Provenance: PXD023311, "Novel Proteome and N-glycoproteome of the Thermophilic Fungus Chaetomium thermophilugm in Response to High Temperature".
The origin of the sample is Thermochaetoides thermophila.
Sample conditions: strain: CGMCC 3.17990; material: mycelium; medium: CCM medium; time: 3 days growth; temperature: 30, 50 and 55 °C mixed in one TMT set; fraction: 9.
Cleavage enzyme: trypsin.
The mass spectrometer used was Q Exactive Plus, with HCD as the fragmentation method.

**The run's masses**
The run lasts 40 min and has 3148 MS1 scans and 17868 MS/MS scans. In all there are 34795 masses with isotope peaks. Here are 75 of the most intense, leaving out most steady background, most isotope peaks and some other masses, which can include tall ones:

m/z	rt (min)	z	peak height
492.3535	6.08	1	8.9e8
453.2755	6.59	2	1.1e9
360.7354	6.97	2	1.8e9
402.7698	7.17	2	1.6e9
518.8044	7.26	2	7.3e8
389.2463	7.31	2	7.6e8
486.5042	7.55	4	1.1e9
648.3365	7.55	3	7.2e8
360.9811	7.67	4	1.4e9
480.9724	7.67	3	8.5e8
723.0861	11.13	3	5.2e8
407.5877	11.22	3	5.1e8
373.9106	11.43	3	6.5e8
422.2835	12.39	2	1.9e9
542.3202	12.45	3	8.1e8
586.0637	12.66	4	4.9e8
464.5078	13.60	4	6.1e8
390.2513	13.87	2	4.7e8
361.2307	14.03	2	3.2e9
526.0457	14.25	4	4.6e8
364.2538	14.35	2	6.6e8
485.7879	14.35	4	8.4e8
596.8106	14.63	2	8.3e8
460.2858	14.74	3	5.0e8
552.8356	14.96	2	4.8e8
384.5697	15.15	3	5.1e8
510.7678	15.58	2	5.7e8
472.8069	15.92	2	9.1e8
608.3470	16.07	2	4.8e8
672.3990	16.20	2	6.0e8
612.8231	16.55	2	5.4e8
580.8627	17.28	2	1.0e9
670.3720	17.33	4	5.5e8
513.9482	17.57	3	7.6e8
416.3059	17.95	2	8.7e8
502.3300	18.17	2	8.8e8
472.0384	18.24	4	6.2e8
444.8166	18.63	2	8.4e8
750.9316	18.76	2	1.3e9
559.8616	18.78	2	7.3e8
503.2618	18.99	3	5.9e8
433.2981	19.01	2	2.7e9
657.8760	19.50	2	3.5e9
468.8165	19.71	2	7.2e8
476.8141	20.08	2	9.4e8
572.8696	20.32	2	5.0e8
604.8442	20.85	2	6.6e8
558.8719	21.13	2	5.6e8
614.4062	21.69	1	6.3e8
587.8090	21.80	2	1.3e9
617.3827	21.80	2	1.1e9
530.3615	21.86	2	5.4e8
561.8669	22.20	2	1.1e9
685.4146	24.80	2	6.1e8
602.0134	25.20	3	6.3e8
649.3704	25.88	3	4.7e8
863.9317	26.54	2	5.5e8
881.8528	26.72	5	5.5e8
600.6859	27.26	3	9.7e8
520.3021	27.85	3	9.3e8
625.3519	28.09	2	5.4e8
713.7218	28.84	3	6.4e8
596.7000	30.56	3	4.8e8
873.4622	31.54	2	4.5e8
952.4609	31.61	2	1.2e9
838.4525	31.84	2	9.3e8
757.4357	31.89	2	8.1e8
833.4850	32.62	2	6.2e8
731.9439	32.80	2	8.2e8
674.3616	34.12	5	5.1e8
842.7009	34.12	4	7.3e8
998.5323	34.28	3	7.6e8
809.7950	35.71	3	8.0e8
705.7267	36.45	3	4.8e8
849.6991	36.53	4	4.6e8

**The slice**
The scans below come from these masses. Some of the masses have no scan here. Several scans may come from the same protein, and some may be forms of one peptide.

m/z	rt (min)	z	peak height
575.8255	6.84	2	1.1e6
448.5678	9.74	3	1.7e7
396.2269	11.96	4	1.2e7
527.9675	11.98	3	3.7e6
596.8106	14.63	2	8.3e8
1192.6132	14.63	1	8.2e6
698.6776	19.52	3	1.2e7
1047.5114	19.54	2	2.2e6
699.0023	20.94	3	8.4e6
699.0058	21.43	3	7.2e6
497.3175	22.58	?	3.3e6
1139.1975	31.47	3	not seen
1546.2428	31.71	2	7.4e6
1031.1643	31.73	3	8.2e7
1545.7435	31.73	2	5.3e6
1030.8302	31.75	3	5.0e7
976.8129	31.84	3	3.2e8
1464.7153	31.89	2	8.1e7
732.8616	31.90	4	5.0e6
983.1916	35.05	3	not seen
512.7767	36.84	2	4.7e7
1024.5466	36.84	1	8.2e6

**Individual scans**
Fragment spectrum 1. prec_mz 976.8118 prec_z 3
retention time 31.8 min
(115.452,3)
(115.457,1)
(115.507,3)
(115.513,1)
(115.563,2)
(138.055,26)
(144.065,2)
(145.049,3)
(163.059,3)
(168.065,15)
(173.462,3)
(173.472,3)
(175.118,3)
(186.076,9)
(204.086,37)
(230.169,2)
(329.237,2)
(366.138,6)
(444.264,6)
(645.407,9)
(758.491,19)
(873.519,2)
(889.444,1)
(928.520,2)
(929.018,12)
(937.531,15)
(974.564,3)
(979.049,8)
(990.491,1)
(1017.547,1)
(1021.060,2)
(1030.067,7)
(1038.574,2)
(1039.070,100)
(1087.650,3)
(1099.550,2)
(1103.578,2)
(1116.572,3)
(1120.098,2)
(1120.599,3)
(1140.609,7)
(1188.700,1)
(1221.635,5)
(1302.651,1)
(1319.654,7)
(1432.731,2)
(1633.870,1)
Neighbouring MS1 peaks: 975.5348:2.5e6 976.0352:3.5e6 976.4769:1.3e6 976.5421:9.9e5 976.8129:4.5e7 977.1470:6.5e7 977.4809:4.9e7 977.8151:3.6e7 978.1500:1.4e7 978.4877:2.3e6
Proposed peptide: [TMT6plex]-VDN[Glycan:HexNAc2Hex4]QTLTDIPLFLR, 0.90
From: Probable alpha/beta-glucosidase agdC (CTHT_0050770, G0SD45, Chaetomium thermophilum)
Fragment assignments: y(1) = 175.118, y(5) = 645.407, y(6) = 758.491, y(7) = 873.519, y(8) = 974.564, y(9) = 1087.650, y(10) = 1188.700, b(1) = 329.237, b(2) = 444.264, b(8) = 1116.572, b(8)-NH3 = 1099.550, HexNAc fragment = 138.055, HexNAc fragment = 144.065, HexNAc-2H2O = 168.065, HexNAc-H2O = 186.076, HexNAc = 204.086, HexHexNAc = 366.138, Y0^2+ = 937.531, Y1^2+ = 1039.070, Y2^2+ = 1140.609, Y3^2+ = 1221.635, cleaved tag = 230.169

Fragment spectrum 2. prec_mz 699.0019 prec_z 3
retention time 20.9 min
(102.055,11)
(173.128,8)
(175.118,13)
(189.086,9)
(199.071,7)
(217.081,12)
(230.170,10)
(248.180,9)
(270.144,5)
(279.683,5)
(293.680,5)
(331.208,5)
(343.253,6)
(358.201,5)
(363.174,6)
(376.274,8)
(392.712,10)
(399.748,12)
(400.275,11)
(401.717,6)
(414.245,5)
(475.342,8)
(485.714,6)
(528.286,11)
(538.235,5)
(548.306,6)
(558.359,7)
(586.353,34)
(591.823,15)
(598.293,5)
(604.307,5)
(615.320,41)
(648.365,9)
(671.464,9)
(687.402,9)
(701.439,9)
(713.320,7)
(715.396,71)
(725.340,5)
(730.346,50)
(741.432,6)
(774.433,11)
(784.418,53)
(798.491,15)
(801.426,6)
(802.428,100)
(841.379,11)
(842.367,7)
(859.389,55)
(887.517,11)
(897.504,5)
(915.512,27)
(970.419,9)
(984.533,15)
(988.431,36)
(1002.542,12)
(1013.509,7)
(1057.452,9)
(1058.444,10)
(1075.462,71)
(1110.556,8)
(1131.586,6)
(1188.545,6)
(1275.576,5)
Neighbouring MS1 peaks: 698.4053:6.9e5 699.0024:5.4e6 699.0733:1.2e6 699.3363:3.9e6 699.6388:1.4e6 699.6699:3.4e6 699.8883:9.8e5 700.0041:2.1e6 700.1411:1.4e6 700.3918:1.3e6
Proposed peptide: none found

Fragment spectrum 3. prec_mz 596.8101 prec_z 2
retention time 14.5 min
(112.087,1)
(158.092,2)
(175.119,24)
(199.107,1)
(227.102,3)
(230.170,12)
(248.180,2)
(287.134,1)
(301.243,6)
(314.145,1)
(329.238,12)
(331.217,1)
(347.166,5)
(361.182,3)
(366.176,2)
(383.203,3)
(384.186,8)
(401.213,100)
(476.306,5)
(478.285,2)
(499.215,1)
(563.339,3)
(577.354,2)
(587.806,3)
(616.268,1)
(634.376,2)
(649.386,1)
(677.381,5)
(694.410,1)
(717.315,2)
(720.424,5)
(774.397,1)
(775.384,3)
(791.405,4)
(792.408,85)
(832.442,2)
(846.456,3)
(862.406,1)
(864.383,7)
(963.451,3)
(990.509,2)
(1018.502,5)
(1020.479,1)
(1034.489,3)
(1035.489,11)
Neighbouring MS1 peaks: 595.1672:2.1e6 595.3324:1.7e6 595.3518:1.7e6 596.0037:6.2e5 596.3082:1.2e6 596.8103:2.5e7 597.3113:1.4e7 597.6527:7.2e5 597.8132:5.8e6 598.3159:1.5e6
Proposed peptide: [TMT6plex]-VFSNDPER, 0.99
From: Probable alpha/beta-glucosidase agdC (CTHT_0050770, G0SD45, Chaetomium thermophilum)
Fragment assignments: y(1) = 175.119, y(3) = 401.213, y(6) = 717.315, y(7) = 864.383, b(1) = 329.238, b(2) = 476.306, b(3) = 563.339, b(4) = 677.381, b(5) = 792.408, b(7) = 1018.502, y(1)-NH3 = 158.092, y(2)-NH3 = 287.134, y(3)-H2O = 383.203, y(3)-NH3 = 384.186, y(4)-NH3 = 499.215, b(5)-H2O = 774.397, b(5)-NH3 = 775.384, a(1) = 301.243, a(4) = 649.386, a(7) = 990.509, precursor-H2O^2+ = 587.806, internal-PE-CO = 199.107, internal-PE = 227.102, immonium R-NH3 = 112.087, cleaved tag = 230.170

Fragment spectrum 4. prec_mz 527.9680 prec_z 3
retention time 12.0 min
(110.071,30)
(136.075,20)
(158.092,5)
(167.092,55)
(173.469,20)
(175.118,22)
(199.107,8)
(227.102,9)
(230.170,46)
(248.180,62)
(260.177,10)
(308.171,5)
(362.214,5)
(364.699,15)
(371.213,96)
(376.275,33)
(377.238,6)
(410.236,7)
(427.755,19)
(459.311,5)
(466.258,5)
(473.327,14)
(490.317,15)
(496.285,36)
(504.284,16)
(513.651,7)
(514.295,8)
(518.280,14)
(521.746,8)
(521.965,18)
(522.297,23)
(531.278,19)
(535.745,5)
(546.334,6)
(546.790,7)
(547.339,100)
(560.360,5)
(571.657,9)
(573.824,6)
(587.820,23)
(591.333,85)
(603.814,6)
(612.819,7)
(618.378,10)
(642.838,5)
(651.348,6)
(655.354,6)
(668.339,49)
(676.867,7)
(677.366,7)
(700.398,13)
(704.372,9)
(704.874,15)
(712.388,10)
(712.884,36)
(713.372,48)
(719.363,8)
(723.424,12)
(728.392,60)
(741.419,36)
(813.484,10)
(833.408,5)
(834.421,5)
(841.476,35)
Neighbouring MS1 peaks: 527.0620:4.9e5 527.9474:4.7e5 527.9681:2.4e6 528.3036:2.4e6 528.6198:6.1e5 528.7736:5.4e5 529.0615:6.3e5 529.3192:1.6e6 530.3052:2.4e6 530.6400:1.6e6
Proposed peptide: [TMT6plex]-FVDHLH[Carbamidomethyl]GNK[TMT6plex], 0.90
From: Probable alpha/beta-glucosidase agdC (CTHT_0050770, G0SD45, Chaetomium thermophilum)
Fragment assignments: y(1) = 376.275, y(2) = 490.317, y(3) = 547.339, y(4) = 741.419, y(4)^2+ = 371.213, y(5)^2+ = 427.755, y(6)^2+ = 496.285, b(1) = 377.238, b(3) = 591.333, b(4) = 728.392, b(4)^2+ = 364.699, b(5) = 841.476, b(6)^2+ = 518.280, b(7)^2+ = 546.790, b(8)^2+ = 603.814, a(4) = 700.398, a(5) = 813.484, precursor-H2O^3+ = 521.965, precursor-NH3^3+ = 522.297, internal-LH[Carbamidomethyl] = 308.171, immonium H = 110.071, cleaved tag = 230.170

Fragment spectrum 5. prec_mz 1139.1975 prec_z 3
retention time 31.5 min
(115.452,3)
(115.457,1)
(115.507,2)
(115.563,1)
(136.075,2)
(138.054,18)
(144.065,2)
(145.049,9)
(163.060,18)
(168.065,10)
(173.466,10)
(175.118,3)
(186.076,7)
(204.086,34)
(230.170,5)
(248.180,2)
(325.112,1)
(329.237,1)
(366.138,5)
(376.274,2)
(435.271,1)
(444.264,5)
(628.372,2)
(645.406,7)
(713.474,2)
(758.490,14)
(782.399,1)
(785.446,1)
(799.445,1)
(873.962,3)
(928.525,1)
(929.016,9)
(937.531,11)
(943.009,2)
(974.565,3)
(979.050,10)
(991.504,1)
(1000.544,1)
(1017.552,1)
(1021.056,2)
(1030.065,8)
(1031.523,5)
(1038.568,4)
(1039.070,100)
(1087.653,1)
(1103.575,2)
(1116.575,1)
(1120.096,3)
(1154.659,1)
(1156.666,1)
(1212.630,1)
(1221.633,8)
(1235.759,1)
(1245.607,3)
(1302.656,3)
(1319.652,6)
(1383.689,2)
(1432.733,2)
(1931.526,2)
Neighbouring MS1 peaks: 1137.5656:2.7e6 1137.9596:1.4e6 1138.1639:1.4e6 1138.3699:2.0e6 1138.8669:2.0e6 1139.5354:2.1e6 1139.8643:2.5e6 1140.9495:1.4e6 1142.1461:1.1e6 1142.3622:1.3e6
Proposed peptide: [TMT6plex]-VDN[Glycan:HexNAc2Hex7]QTLTDIPLFLR selected as M+1, 0.90
From: Probable alpha/beta-glucosidase agdC (CTHT_0050770, G0SD45, Chaetomium thermophilum)
Fragment assignments: y(1) = 175.118, y(3) = 435.271, y(5) = 645.406, y(6) = 758.490, y(8) = 974.565, y(9) = 1087.653, b(1) = 329.237, b(2) = 444.264, b(8) = 1116.575, b(9)-NH3 = 1212.630, HexNAc fragment = 138.054, HexNAc fragment = 144.065, HexNAc-2H2O = 168.065, HexNAc-H2O = 186.076, HexNAc = 204.086, HexHexNAc = 366.138, Y0^2+ = 937.531, Y1^2+ = 1039.070, Y3^2+ = 1221.633, Y4^2+ = 1302.656, Y5^2+ = 1383.689, cleaved tag = 230.170

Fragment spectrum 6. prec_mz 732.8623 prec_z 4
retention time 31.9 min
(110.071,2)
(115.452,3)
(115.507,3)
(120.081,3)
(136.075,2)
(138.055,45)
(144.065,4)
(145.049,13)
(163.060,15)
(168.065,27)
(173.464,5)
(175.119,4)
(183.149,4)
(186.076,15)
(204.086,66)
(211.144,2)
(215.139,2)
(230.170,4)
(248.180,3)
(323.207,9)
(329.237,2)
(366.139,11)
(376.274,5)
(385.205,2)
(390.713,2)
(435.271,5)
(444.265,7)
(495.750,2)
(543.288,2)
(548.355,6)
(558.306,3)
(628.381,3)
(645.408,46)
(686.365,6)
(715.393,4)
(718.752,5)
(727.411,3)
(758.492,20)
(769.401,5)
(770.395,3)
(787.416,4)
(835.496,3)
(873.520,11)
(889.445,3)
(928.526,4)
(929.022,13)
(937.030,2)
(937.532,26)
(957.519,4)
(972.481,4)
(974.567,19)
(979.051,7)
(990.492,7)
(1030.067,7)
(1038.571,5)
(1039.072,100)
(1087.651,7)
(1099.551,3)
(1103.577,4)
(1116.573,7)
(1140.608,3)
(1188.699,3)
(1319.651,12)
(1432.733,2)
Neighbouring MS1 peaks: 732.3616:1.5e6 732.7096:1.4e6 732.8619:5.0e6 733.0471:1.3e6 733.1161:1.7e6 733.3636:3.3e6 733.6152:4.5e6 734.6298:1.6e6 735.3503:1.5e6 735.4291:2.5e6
Proposed peptide: [TMT6plex]-VDN[Glycan:HexNAc2Hex4]QTLTDIPLFLR, 0.90
From: Probable alpha/beta-glucosidase agdC (CTHT_0050770, G0SD45, Chaetomium thermophilum)
Fragment assignments: y(1) = 175.119, y(3) = 435.271, y(4) = 548.355, y(5) = 645.408, y(5)^2+ = 323.207, y(6) = 758.492, y(7) = 873.520, y(8) = 974.567, y(9) = 1087.651, y(10) = 1188.699, b(1) = 329.237, b(2) = 444.265, b(3) = 558.306, b(4) = 686.365, b(5) = 787.416, b(8) = 1116.573, y(5)-NH3 = 628.381, b(5)-H2O = 769.401, b(5)-NH3 = 770.395, b(8)-NH3 = 1099.551, HexNAc fragment = 138.055, HexNAc fragment = 144.065, HexNAc-2H2O = 168.065, HexNAc-H2O = 186.076, HexNAc = 204.086, HexHexNAc = 366.139, Y0^2+ = 937.532, Y1^2+ = 1039.072, Y2^2+ = 1140.608, internal-IP-CO = 183.149, internal-IP = 211.144, internal-TL = 215.139, immonium F = 120.081, cleaved tag = 230.170

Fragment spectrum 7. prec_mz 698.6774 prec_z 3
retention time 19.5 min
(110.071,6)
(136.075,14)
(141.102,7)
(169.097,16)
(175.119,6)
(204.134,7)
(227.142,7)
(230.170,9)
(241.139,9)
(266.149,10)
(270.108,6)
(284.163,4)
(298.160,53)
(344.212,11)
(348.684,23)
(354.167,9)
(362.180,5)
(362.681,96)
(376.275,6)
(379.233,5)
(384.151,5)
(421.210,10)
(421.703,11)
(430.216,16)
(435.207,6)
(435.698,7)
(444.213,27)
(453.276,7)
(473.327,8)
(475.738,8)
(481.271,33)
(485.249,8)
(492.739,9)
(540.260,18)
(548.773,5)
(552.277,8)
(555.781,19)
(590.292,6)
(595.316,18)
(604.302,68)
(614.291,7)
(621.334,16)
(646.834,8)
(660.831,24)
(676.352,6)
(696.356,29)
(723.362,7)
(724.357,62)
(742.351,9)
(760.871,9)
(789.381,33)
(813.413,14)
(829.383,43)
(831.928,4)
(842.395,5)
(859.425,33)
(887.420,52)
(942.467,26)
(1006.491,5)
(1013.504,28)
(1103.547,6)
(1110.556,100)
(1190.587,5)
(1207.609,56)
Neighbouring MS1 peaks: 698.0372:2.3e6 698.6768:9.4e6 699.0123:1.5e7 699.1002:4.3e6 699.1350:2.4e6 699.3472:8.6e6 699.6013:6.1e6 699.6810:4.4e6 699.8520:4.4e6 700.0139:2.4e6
Proposed peptide: [TMT6plex]-NHNEYPPAISQEFYR, 0.99
From: Probable alpha/beta-glucosidase agdC (CTHT_0050770, G0SD45, Chaetomium thermophilum)
Fragment assignments: y(1) = 175.119, y(3) = 485.249, y(4) = 614.291, y(5) = 742.351, y(6) = 829.383, y(7) = 942.467, y(8) = 1013.504, y(9) = 1110.556, y(9)^2+ = 555.781, y(10) = 1207.609, y(10)^2+ = 604.302, b(1) = 344.212, b(2) = 481.271, b(2)^2+ = 241.139, b(3) = 595.316, b(3)^2+ = 298.160, b(4) = 724.357, b(4)^2+ = 362.681, b(5) = 887.420, b(5)^2+ = 444.213, b(6)^2+ = 492.739, y(10)-NH3 = 1190.587, b(4)-NH3^2+ = 354.167, b(5)-H2O^2+ = 435.207, b(5)-NH3^2+ = 435.698, a(2) = 453.276, a(4) = 696.356, a(5) = 859.425, internal-PA-CO = 141.102, internal-PA = 169.097, internal-PPA = 266.149, internal-PPAI = 379.233, immonium H = 110.071, immonium Y = 136.075, cleaved tag = 230.170

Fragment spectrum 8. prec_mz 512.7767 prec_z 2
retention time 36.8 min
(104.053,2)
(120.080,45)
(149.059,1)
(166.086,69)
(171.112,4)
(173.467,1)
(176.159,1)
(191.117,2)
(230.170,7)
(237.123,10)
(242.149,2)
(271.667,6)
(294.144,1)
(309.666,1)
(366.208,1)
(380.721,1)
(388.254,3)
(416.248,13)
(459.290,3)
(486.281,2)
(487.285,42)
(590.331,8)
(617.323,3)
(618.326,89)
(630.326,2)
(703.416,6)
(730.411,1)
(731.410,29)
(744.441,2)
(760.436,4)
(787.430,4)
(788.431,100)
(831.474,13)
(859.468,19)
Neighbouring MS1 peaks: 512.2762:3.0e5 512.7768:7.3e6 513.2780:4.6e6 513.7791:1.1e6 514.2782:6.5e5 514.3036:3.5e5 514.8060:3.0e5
Proposed peptide: [TMT6plex]-WAMLGAF, 0.99
From: Probable alpha/beta-glucosidase agdC (CTHT_0050770, G0SD45, Chaetomium thermophilum)
Fragment assignments: y(1) = 166.086, y(2) = 237.123, y(3) = 294.144, b(1) = 416.248, b(2) = 487.285, b(3) = 618.326, b(4) = 731.410, b(5) = 788.431, b(6) = 859.468, a(1) = 388.254, a(2) = 459.290, a(3) = 590.331, a(4) = 703.416, a(5) = 760.436, a(6) = 831.474, internal-LG = 171.112, internal-LGA = 242.149, immonium M = 104.053, immonium F = 120.080, cleaved tag = 230.170

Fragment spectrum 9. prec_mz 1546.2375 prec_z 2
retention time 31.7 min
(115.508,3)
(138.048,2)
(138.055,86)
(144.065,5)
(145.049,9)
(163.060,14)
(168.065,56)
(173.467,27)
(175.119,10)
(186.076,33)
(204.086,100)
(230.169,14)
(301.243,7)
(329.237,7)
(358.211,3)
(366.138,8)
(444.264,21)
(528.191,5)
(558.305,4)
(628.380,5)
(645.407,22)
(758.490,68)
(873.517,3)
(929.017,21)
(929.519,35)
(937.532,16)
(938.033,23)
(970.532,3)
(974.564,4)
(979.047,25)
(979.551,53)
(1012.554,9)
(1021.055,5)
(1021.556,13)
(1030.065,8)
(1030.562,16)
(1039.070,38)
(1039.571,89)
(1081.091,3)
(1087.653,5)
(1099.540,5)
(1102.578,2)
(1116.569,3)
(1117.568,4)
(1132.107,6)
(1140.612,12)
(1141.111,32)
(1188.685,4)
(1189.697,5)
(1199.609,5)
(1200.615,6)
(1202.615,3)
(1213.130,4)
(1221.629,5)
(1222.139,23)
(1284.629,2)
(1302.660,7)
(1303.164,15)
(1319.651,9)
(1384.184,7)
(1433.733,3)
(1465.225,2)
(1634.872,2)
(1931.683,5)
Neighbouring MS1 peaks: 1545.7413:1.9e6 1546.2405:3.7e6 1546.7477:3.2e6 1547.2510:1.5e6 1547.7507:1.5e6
Proposed peptide: [TMT6plex]-VDN[Glycan:HexNAc2Hex5]QTLTDIPLFLR selected as M+1, 0.90
From: Probable alpha/beta-glucosidase agdC (CTHT_0050770, G0SD45, Chaetomium thermophilum)
Fragment assignments: y(1) = 175.119, y(5) = 645.407, y(6) = 758.490, y(7) = 873.517, y(8) = 974.564, y(9) = 1087.653, y(10) = 1188.685, b(1) = 329.237, b(2) = 444.264, b(3) = 558.305, b(8) = 1116.569, y(5)-NH3 = 628.380, b(8)-NH3 = 1099.540, a(1) = 301.243, HexNAc fragment = 138.055, HexNAc fragment = 144.065, HexNAc-2H2O = 168.065, HexNAc-H2O = 186.076, HexNAc = 204.086, HexHexNAc = 366.138, Hex2HexNAc = 528.191, Y0^2+ = 937.532, Y1^2+ = 1039.070, Y2^2+ = 1140.612, Y3^2+ = 1221.629, Y4^2+ = 1302.660, internal-PLF = 358.211, cleaved tag = 230.169, Y0^2+ isotope = 938.033, Y1^2+ isotope = 1039.571, b(8) isotope = 1117.568, Y2^2+ isotope = 1141.111, y(10) isotope = 1189.697, Y3^2+ isotope = 1222.139, Y4^2+ isotope = 1303.164

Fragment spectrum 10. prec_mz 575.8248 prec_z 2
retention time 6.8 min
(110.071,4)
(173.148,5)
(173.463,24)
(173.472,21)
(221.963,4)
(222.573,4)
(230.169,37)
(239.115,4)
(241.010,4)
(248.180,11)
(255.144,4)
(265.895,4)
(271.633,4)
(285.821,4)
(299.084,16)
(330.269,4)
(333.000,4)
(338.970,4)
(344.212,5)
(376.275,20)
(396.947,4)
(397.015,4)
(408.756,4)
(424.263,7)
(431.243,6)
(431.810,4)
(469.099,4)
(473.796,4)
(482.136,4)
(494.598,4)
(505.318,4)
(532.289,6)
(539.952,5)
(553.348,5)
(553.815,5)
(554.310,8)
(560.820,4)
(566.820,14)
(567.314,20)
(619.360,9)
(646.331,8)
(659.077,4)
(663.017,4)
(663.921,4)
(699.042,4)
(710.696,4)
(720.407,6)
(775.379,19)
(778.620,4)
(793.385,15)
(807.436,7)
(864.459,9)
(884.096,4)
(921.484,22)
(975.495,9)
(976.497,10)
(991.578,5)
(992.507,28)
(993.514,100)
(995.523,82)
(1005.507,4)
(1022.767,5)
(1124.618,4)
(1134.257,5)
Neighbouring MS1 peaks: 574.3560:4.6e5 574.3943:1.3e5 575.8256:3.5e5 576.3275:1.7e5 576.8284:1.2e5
Proposed peptide: [TMT6plex]-GGSTNEK[TMT6plex], 0.99
From: Probable alpha/beta-glucosidase agdC (CTHT_0050770, G0SD45, Chaetomium thermophilum)
Fragment assignments: y(1) = 376.275, y(2) = 505.318, y(3) = 619.360, y(4) = 720.407, y(5) = 807.436, y(6) = 864.459, b(2) = 344.212, b(3) = 431.243, b(4) = 532.289, b(5) = 646.331, b(6) = 775.379, precursor-H2O^2+ = 566.820, precursor-NH3^2+ = 567.314, cleaved tag = 230.169

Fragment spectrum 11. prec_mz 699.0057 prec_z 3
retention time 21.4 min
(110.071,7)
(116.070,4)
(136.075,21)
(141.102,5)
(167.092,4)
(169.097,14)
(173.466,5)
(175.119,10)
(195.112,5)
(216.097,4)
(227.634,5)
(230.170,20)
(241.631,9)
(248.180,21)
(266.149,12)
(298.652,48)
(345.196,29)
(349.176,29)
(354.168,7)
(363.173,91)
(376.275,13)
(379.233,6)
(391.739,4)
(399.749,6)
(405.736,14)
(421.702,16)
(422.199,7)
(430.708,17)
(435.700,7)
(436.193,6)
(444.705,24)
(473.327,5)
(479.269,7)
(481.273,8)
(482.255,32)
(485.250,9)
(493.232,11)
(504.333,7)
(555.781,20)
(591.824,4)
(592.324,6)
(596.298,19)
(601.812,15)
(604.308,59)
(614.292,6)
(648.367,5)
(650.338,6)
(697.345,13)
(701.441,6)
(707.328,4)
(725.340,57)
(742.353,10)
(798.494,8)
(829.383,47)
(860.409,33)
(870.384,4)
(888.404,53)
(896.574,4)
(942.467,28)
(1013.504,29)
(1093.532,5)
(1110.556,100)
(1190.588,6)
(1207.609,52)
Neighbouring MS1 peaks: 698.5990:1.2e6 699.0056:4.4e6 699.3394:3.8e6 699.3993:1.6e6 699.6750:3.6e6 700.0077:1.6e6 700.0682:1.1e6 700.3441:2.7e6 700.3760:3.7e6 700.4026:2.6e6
Relative to scan 7, the neutral mass is about 0.98 Da heavier. The peaks in common include that scan's y(5), y(6), y(7), y(8), y(9), y(9)^2+, y(10) and y(10)^2+. Moved by the same mass, divided by the ion's charge: that scan's b(1) to 345.196, b(2) to 482.255, b(2)^2+ to 241.631, b(3) to 596.298, b(3)^2+ to 298.652.
Proposed peptide: [TMT6plex]-N[Deamidated]HNEYPPAISQEFYR, 0.99
From: Probable alpha/beta-glucosidase agdC (CTHT_0050770, G0SD45, Chaetomium thermophilum)
Fragment assignments: y(1) = 175.119, y(3) = 485.250, y(4) = 614.292, y(5) = 742.353, y(6) = 829.383, y(7) = 942.467, y(8) = 1013.504, y(9) = 1110.556, y(9)^2+ = 555.781, y(10) = 1207.609, y(10)^2+ = 604.308, b(1) = 345.196, b(2) = 482.255, b(2)^2+ = 241.631, b(3) = 596.298, b(3)^2+ = 298.652, b(4) = 725.340, b(4)^2+ = 363.173, b(5) = 888.404, b(5)^2+ = 444.705, b(6)^2+ = 493.232, y(9)-NH3 = 1093.532, y(10)-NH3 = 1190.588, b(4)-H2O = 707.328, b(4)-H2O^2+ = 354.168, b(5)-H2O = 870.384, b(5)-H2O^2+ = 435.700, b(5)-NH3^2+ = 436.193, a(4) = 697.345, a(5) = 860.409, internal-PA-CO = 141.102, internal-PA = 169.097, internal-PP = 195.112, internal-SQ = 216.097, internal-PPA = 266.149, internal-PPAI = 379.233, immonium H = 110.071, immonium Y = 136.075, cleaved tag = 230.170

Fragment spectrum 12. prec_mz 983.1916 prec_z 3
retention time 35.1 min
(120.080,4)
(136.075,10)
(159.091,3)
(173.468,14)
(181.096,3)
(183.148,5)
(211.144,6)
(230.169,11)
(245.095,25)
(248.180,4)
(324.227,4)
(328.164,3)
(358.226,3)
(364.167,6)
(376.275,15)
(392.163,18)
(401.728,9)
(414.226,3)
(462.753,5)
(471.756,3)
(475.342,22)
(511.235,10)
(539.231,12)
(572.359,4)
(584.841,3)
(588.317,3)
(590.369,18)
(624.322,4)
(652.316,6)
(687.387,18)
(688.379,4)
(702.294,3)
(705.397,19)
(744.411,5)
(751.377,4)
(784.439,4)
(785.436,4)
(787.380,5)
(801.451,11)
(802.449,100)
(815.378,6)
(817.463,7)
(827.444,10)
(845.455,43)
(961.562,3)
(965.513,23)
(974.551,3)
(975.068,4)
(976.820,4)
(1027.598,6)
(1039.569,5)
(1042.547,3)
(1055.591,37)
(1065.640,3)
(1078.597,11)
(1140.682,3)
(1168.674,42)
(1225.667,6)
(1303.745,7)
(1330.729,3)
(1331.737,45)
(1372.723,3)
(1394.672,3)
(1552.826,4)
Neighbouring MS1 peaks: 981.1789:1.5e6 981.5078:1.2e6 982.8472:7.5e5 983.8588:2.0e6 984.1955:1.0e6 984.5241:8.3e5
Proposed peptide: [TMT6plex]-QTLDGTPILYPM[Oxidation]FFLYPN[Deamidated]DVK[TMT6plex], 0.98
From: Probable alpha/beta-glucosidase agdC (CTHT_0050770, G0SD45, Chaetomium thermophilum)
Fragment assignments: y(1) = 376.275, y(2) = 475.342, y(3) = 590.369, y(4) = 705.397, y(5) = 802.449, y(5)^2+ = 401.728, y(6) = 965.513, y(7) = 1078.597, y(8) = 1225.667, y(9) = 1372.723, b(1) = 358.226, b(3) = 572.359, b(4) = 687.387, b(5) = 744.411, b(6) = 845.455, b(8) = 1055.591, b(9) = 1168.674, b(10) = 1331.737, y(5)-H2O = 784.439, y(10)-H2O^2+ = 751.377, y(11)-CH4SO = 1552.826, b(6)-H2O = 827.444, a(6) = 817.463, a(8) = 1027.598, a(9) = 1140.682, a(10) = 1303.745, internal-PI-CO = 183.148, internal-PI = 211.144, internal-PM[Oxidation] = 245.095, internal-PIL = 324.227, internal-PM[Oxidation]F = 392.163, internal-PM[Oxidation]FF = 539.231, internal-PM[Oxidation]FFL = 652.316, internal-PM[Oxidation]FFLY = 815.378, immonium F = 120.080, immonium Y = 136.075, cleaved tag = 230.169

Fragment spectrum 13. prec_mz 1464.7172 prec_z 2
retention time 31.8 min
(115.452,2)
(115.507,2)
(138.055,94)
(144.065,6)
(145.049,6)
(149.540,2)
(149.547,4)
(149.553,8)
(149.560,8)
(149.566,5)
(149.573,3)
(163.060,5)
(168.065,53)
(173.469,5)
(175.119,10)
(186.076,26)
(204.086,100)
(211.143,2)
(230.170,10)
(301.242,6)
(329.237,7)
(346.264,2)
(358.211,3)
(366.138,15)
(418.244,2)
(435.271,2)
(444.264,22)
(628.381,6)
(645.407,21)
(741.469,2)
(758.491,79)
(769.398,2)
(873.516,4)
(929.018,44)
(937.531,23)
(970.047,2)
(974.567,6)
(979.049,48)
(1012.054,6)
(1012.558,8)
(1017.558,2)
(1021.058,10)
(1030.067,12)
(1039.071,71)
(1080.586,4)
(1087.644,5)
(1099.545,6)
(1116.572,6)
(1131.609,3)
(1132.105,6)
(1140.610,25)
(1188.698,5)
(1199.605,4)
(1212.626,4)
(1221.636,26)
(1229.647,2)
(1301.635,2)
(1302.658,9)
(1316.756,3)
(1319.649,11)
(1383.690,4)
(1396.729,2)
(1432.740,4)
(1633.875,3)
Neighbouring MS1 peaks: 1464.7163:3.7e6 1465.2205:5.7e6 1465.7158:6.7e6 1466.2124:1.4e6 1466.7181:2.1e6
Proposed peptide: [TMT6plex]-VDN[Glycan:HexNAc2Hex4]QTLTDIPLFLR, 0.90
From: Probable alpha/beta-glucosidase agdC (CTHT_0050770, G0SD45, Chaetomium thermophilum)
Fragment assignments: y(1) = 175.119, y(3) = 435.271, y(5) = 645.407, y(6) = 758.491, y(7) = 873.516, y(8) = 974.567, y(9) = 1087.644, y(10) = 1188.698, y(11) = 1316.756, b(1) = 329.237, b(2) = 444.264, b(8) = 1116.572, b(9) = 1229.647, y(3)-NH3 = 418.244, y(5)-NH3 = 628.381, y(6)-NH3 = 741.469, b(5)-H2O = 769.398, b(8)-NH3 = 1099.545, b(9)-NH3 = 1212.626, a(1) = 301.242, HexNAc fragment = 138.055, HexNAc fragment = 144.065, HexNAc-2H2O = 168.065, HexNAc-H2O = 186.076, HexNAc = 204.086, HexHexNAc = 366.138, Y0^2+ = 937.531, Y1^2+ = 1039.071, Y2^2+ = 1140.610, Y3^2+ = 1221.636, Y4^2+ = 1302.658, Y5^2+ = 1383.690, internal-IP = 211.143, internal-PLF = 358.211, cleaved tag = 230.170

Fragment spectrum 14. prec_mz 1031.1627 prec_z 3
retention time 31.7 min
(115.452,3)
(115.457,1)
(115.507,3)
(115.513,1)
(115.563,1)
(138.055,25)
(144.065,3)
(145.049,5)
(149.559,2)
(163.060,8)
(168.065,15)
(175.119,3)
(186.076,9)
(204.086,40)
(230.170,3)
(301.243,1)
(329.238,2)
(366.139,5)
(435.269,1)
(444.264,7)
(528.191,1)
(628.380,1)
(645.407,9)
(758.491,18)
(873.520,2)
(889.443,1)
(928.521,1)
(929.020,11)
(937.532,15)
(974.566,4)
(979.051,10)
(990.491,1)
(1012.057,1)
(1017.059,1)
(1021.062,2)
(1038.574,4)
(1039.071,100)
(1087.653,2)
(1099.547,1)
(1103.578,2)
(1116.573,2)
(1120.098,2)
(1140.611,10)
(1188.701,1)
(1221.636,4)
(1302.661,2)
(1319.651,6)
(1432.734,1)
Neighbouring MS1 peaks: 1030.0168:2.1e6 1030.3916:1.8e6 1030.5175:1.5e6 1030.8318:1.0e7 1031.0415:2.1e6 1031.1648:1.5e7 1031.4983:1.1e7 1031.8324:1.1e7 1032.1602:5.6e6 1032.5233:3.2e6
Proposed peptide: [TMT6plex]-VDN[Glycan:HexNAc2Hex5]QTLTDIPLFLR selected as M+1, 0.90
From: Probable alpha/beta-glucosidase agdC (CTHT_0050770, G0SD45, Chaetomium thermophilum)
Fragment assignments: y(1) = 175.119, y(3) = 435.269, y(5) = 645.407, y(6) = 758.491, y(7) = 873.520, y(8) = 974.566, y(9) = 1087.653, y(10) = 1188.701, b(1) = 329.238, b(2) = 444.264, b(8) = 1116.573, y(5)-NH3 = 628.380, b(8)-NH3 = 1099.547, a(1) = 301.243, HexNAc fragment = 138.055, HexNAc fragment = 144.065, HexNAc-2H2O = 168.065, HexNAc-H2O = 186.076, HexNAc = 204.086, HexHexNAc = 366.139, Hex2HexNAc = 528.191, Y0^2+ = 937.532, Y1^2+ = 1039.071, Y2^2+ = 1140.611, Y3^2+ = 1221.636, Y4^2+ = 1302.661, cleaved tag = 230.170

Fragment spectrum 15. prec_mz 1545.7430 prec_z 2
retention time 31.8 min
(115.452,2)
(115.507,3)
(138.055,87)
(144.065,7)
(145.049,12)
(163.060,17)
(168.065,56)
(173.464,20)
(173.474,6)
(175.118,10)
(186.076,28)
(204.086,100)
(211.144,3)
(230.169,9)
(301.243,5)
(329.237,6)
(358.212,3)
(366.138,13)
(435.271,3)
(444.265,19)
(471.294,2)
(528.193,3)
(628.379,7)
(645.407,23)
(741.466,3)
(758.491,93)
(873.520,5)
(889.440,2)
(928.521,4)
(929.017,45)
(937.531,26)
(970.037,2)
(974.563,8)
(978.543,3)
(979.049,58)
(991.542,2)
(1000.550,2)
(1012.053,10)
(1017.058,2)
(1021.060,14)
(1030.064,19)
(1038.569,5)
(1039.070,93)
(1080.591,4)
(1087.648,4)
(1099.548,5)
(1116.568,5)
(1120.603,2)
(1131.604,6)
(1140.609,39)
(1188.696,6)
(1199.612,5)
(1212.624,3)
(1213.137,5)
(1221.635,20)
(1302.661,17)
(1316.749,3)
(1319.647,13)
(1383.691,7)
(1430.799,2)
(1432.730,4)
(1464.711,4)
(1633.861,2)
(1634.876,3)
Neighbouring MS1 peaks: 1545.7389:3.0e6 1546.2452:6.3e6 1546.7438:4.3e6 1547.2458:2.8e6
Proposed peptide: [TMT6plex]-VDN[Glycan:HexNAc2Hex5]QTLTDIPLFLR, 0.90
From: Probable alpha/beta-glucosidase agdC (CTHT_0050770, G0SD45, Chaetomium thermophilum)
Fragment assignments: y(1) = 175.118, y(3) = 435.271, y(5) = 645.407, y(6) = 758.491, y(7) = 873.520, y(8) = 974.563, y(9) = 1087.648, y(10) = 1188.696, y(11) = 1316.749, y(12) = 1430.799, b(1) = 329.237, b(2) = 444.265, b(8) = 1116.568, y(5)-NH3 = 628.379, y(6)-NH3 = 741.466, b(8)-NH3 = 1099.548, b(9)-NH3 = 1212.624, a(1) = 301.243, HexNAc fragment = 138.055, HexNAc fragment = 144.065, HexNAc-2H2O = 168.065, HexNAc-H2O = 186.076, HexNAc = 204.086, HexHexNAc = 366.138, Hex2HexNAc = 528.193, Y0^2+ = 937.531, Y1^2+ = 1039.070, Y2^2+ = 1140.609, Y3^2+ = 1221.635, Y4^2+ = 1302.661, Y5^2+ = 1383.691, internal-IP = 211.144, internal-PLF = 358.212, internal-IPLF = 471.294, cleaved tag = 230.169

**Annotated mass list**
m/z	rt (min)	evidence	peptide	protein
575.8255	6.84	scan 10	[TMT6plex]-GGSTNEK[TMT6plex]	Probable alpha/beta-glucosidase agdC (G0SD45)
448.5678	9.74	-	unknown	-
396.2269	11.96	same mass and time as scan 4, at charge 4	[TMT6plex]-FVDHLH[Carbamidomethyl]GNK[TMT6plex]	Probable alpha/beta-glucosidase agdC (G0SD45)
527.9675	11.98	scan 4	[TMT6plex]-FVDHLH[Carbamidomethyl]GNK[TMT6plex]	Probable alpha/beta-glucosidase agdC (G0SD45)
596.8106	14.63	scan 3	[TMT6plex]-VFSNDPER	Probable alpha/beta-glucosidase agdC (G0SD45)
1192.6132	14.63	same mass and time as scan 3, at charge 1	[TMT6plex]-VFSNDPER	Probable alpha/beta-glucosidase agdC (G0SD45)
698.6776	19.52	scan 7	[TMT6plex]-NHNEYPPAISQEFYR	Probable alpha/beta-glucosidase agdC (G0SD45)
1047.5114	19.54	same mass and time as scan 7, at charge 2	[TMT6plex]-NHNEYPPAISQEFYR	Probable alpha/beta-glucosidase agdC (G0SD45)
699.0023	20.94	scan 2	unknown	-
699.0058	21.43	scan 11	[TMT6plex]-N[Deamidated]HNEYPPAISQEFYR	Probable alpha/beta-glucosidase agdC (G0SD45)
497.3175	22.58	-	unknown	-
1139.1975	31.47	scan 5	[TMT6plex]-VDN[Glycan:HexNAc2Hex7]QTLTDIPLFLR selected as M+1	Probable alpha/beta-glucosidase agdC (G0SD45)
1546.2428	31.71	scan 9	[TMT6plex]-VDN[Glycan:HexNAc2Hex5]QTLTDIPLFLR selected as M+1	Probable alpha/beta-glucosidase agdC (G0SD45)
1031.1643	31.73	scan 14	[TMT6plex]-VDN[Glycan:HexNAc2Hex5]QTLTDIPLFLR selected as M+1	Probable alpha/beta-glucosidase agdC (G0SD45)
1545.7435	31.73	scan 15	[TMT6plex]-VDN[Glycan:HexNAc2Hex5]QTLTDIPLFLR	Probable alpha/beta-glucosidase agdC (G0SD45)
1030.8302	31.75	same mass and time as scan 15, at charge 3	[TMT6plex]-VDN[Glycan:HexNAc2Hex5]QTLTDIPLFLR	Probable alpha/beta-glucosidase agdC (G0SD45)
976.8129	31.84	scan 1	[TMT6plex]-VDN[Glycan:HexNAc2Hex4]QTLTDIPLFLR	Probable alpha/beta-glucosidase agdC (G0SD45)
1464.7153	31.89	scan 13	[TMT6plex]-VDN[Glycan:HexNAc2Hex4]QTLTDIPLFLR	Probable alpha/beta-glucosidase agdC (G0SD45)
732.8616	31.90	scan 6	[TMT6plex]-VDN[Glycan:HexNAc2Hex4]QTLTDIPLFLR	Probable alpha/beta-glucosidase agdC (G0SD45)
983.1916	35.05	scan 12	[TMT6plex]-QTLDGTPILYPM[Oxidation]FFLYPN[Deamidated]DVK[TMT6plex]	Probable alpha/beta-glucosidase agdC (G0SD45)
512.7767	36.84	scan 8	[TMT6plex]-WAMLGAF	Probable alpha/beta-glucosidase agdC (G0SD45)
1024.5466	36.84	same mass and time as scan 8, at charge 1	[TMT6plex]-WAMLGAF	Probable alpha/beta-glucosidase agdC (G0SD45)

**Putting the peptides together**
- Scans 1, 3, 4, 5, 6, 7, 8, 9, 10, 11, 12, 13, 14 and 15: 7 peptides of Probable alpha/beta-glucosidase agdC (CTHT_0050770, G0SD45, Chaetomium thermophilum). These scans cover residues 330-337, 346-354, 655-661, 666-672, 678-692, 721-741 and 795-808 of its 926 residues.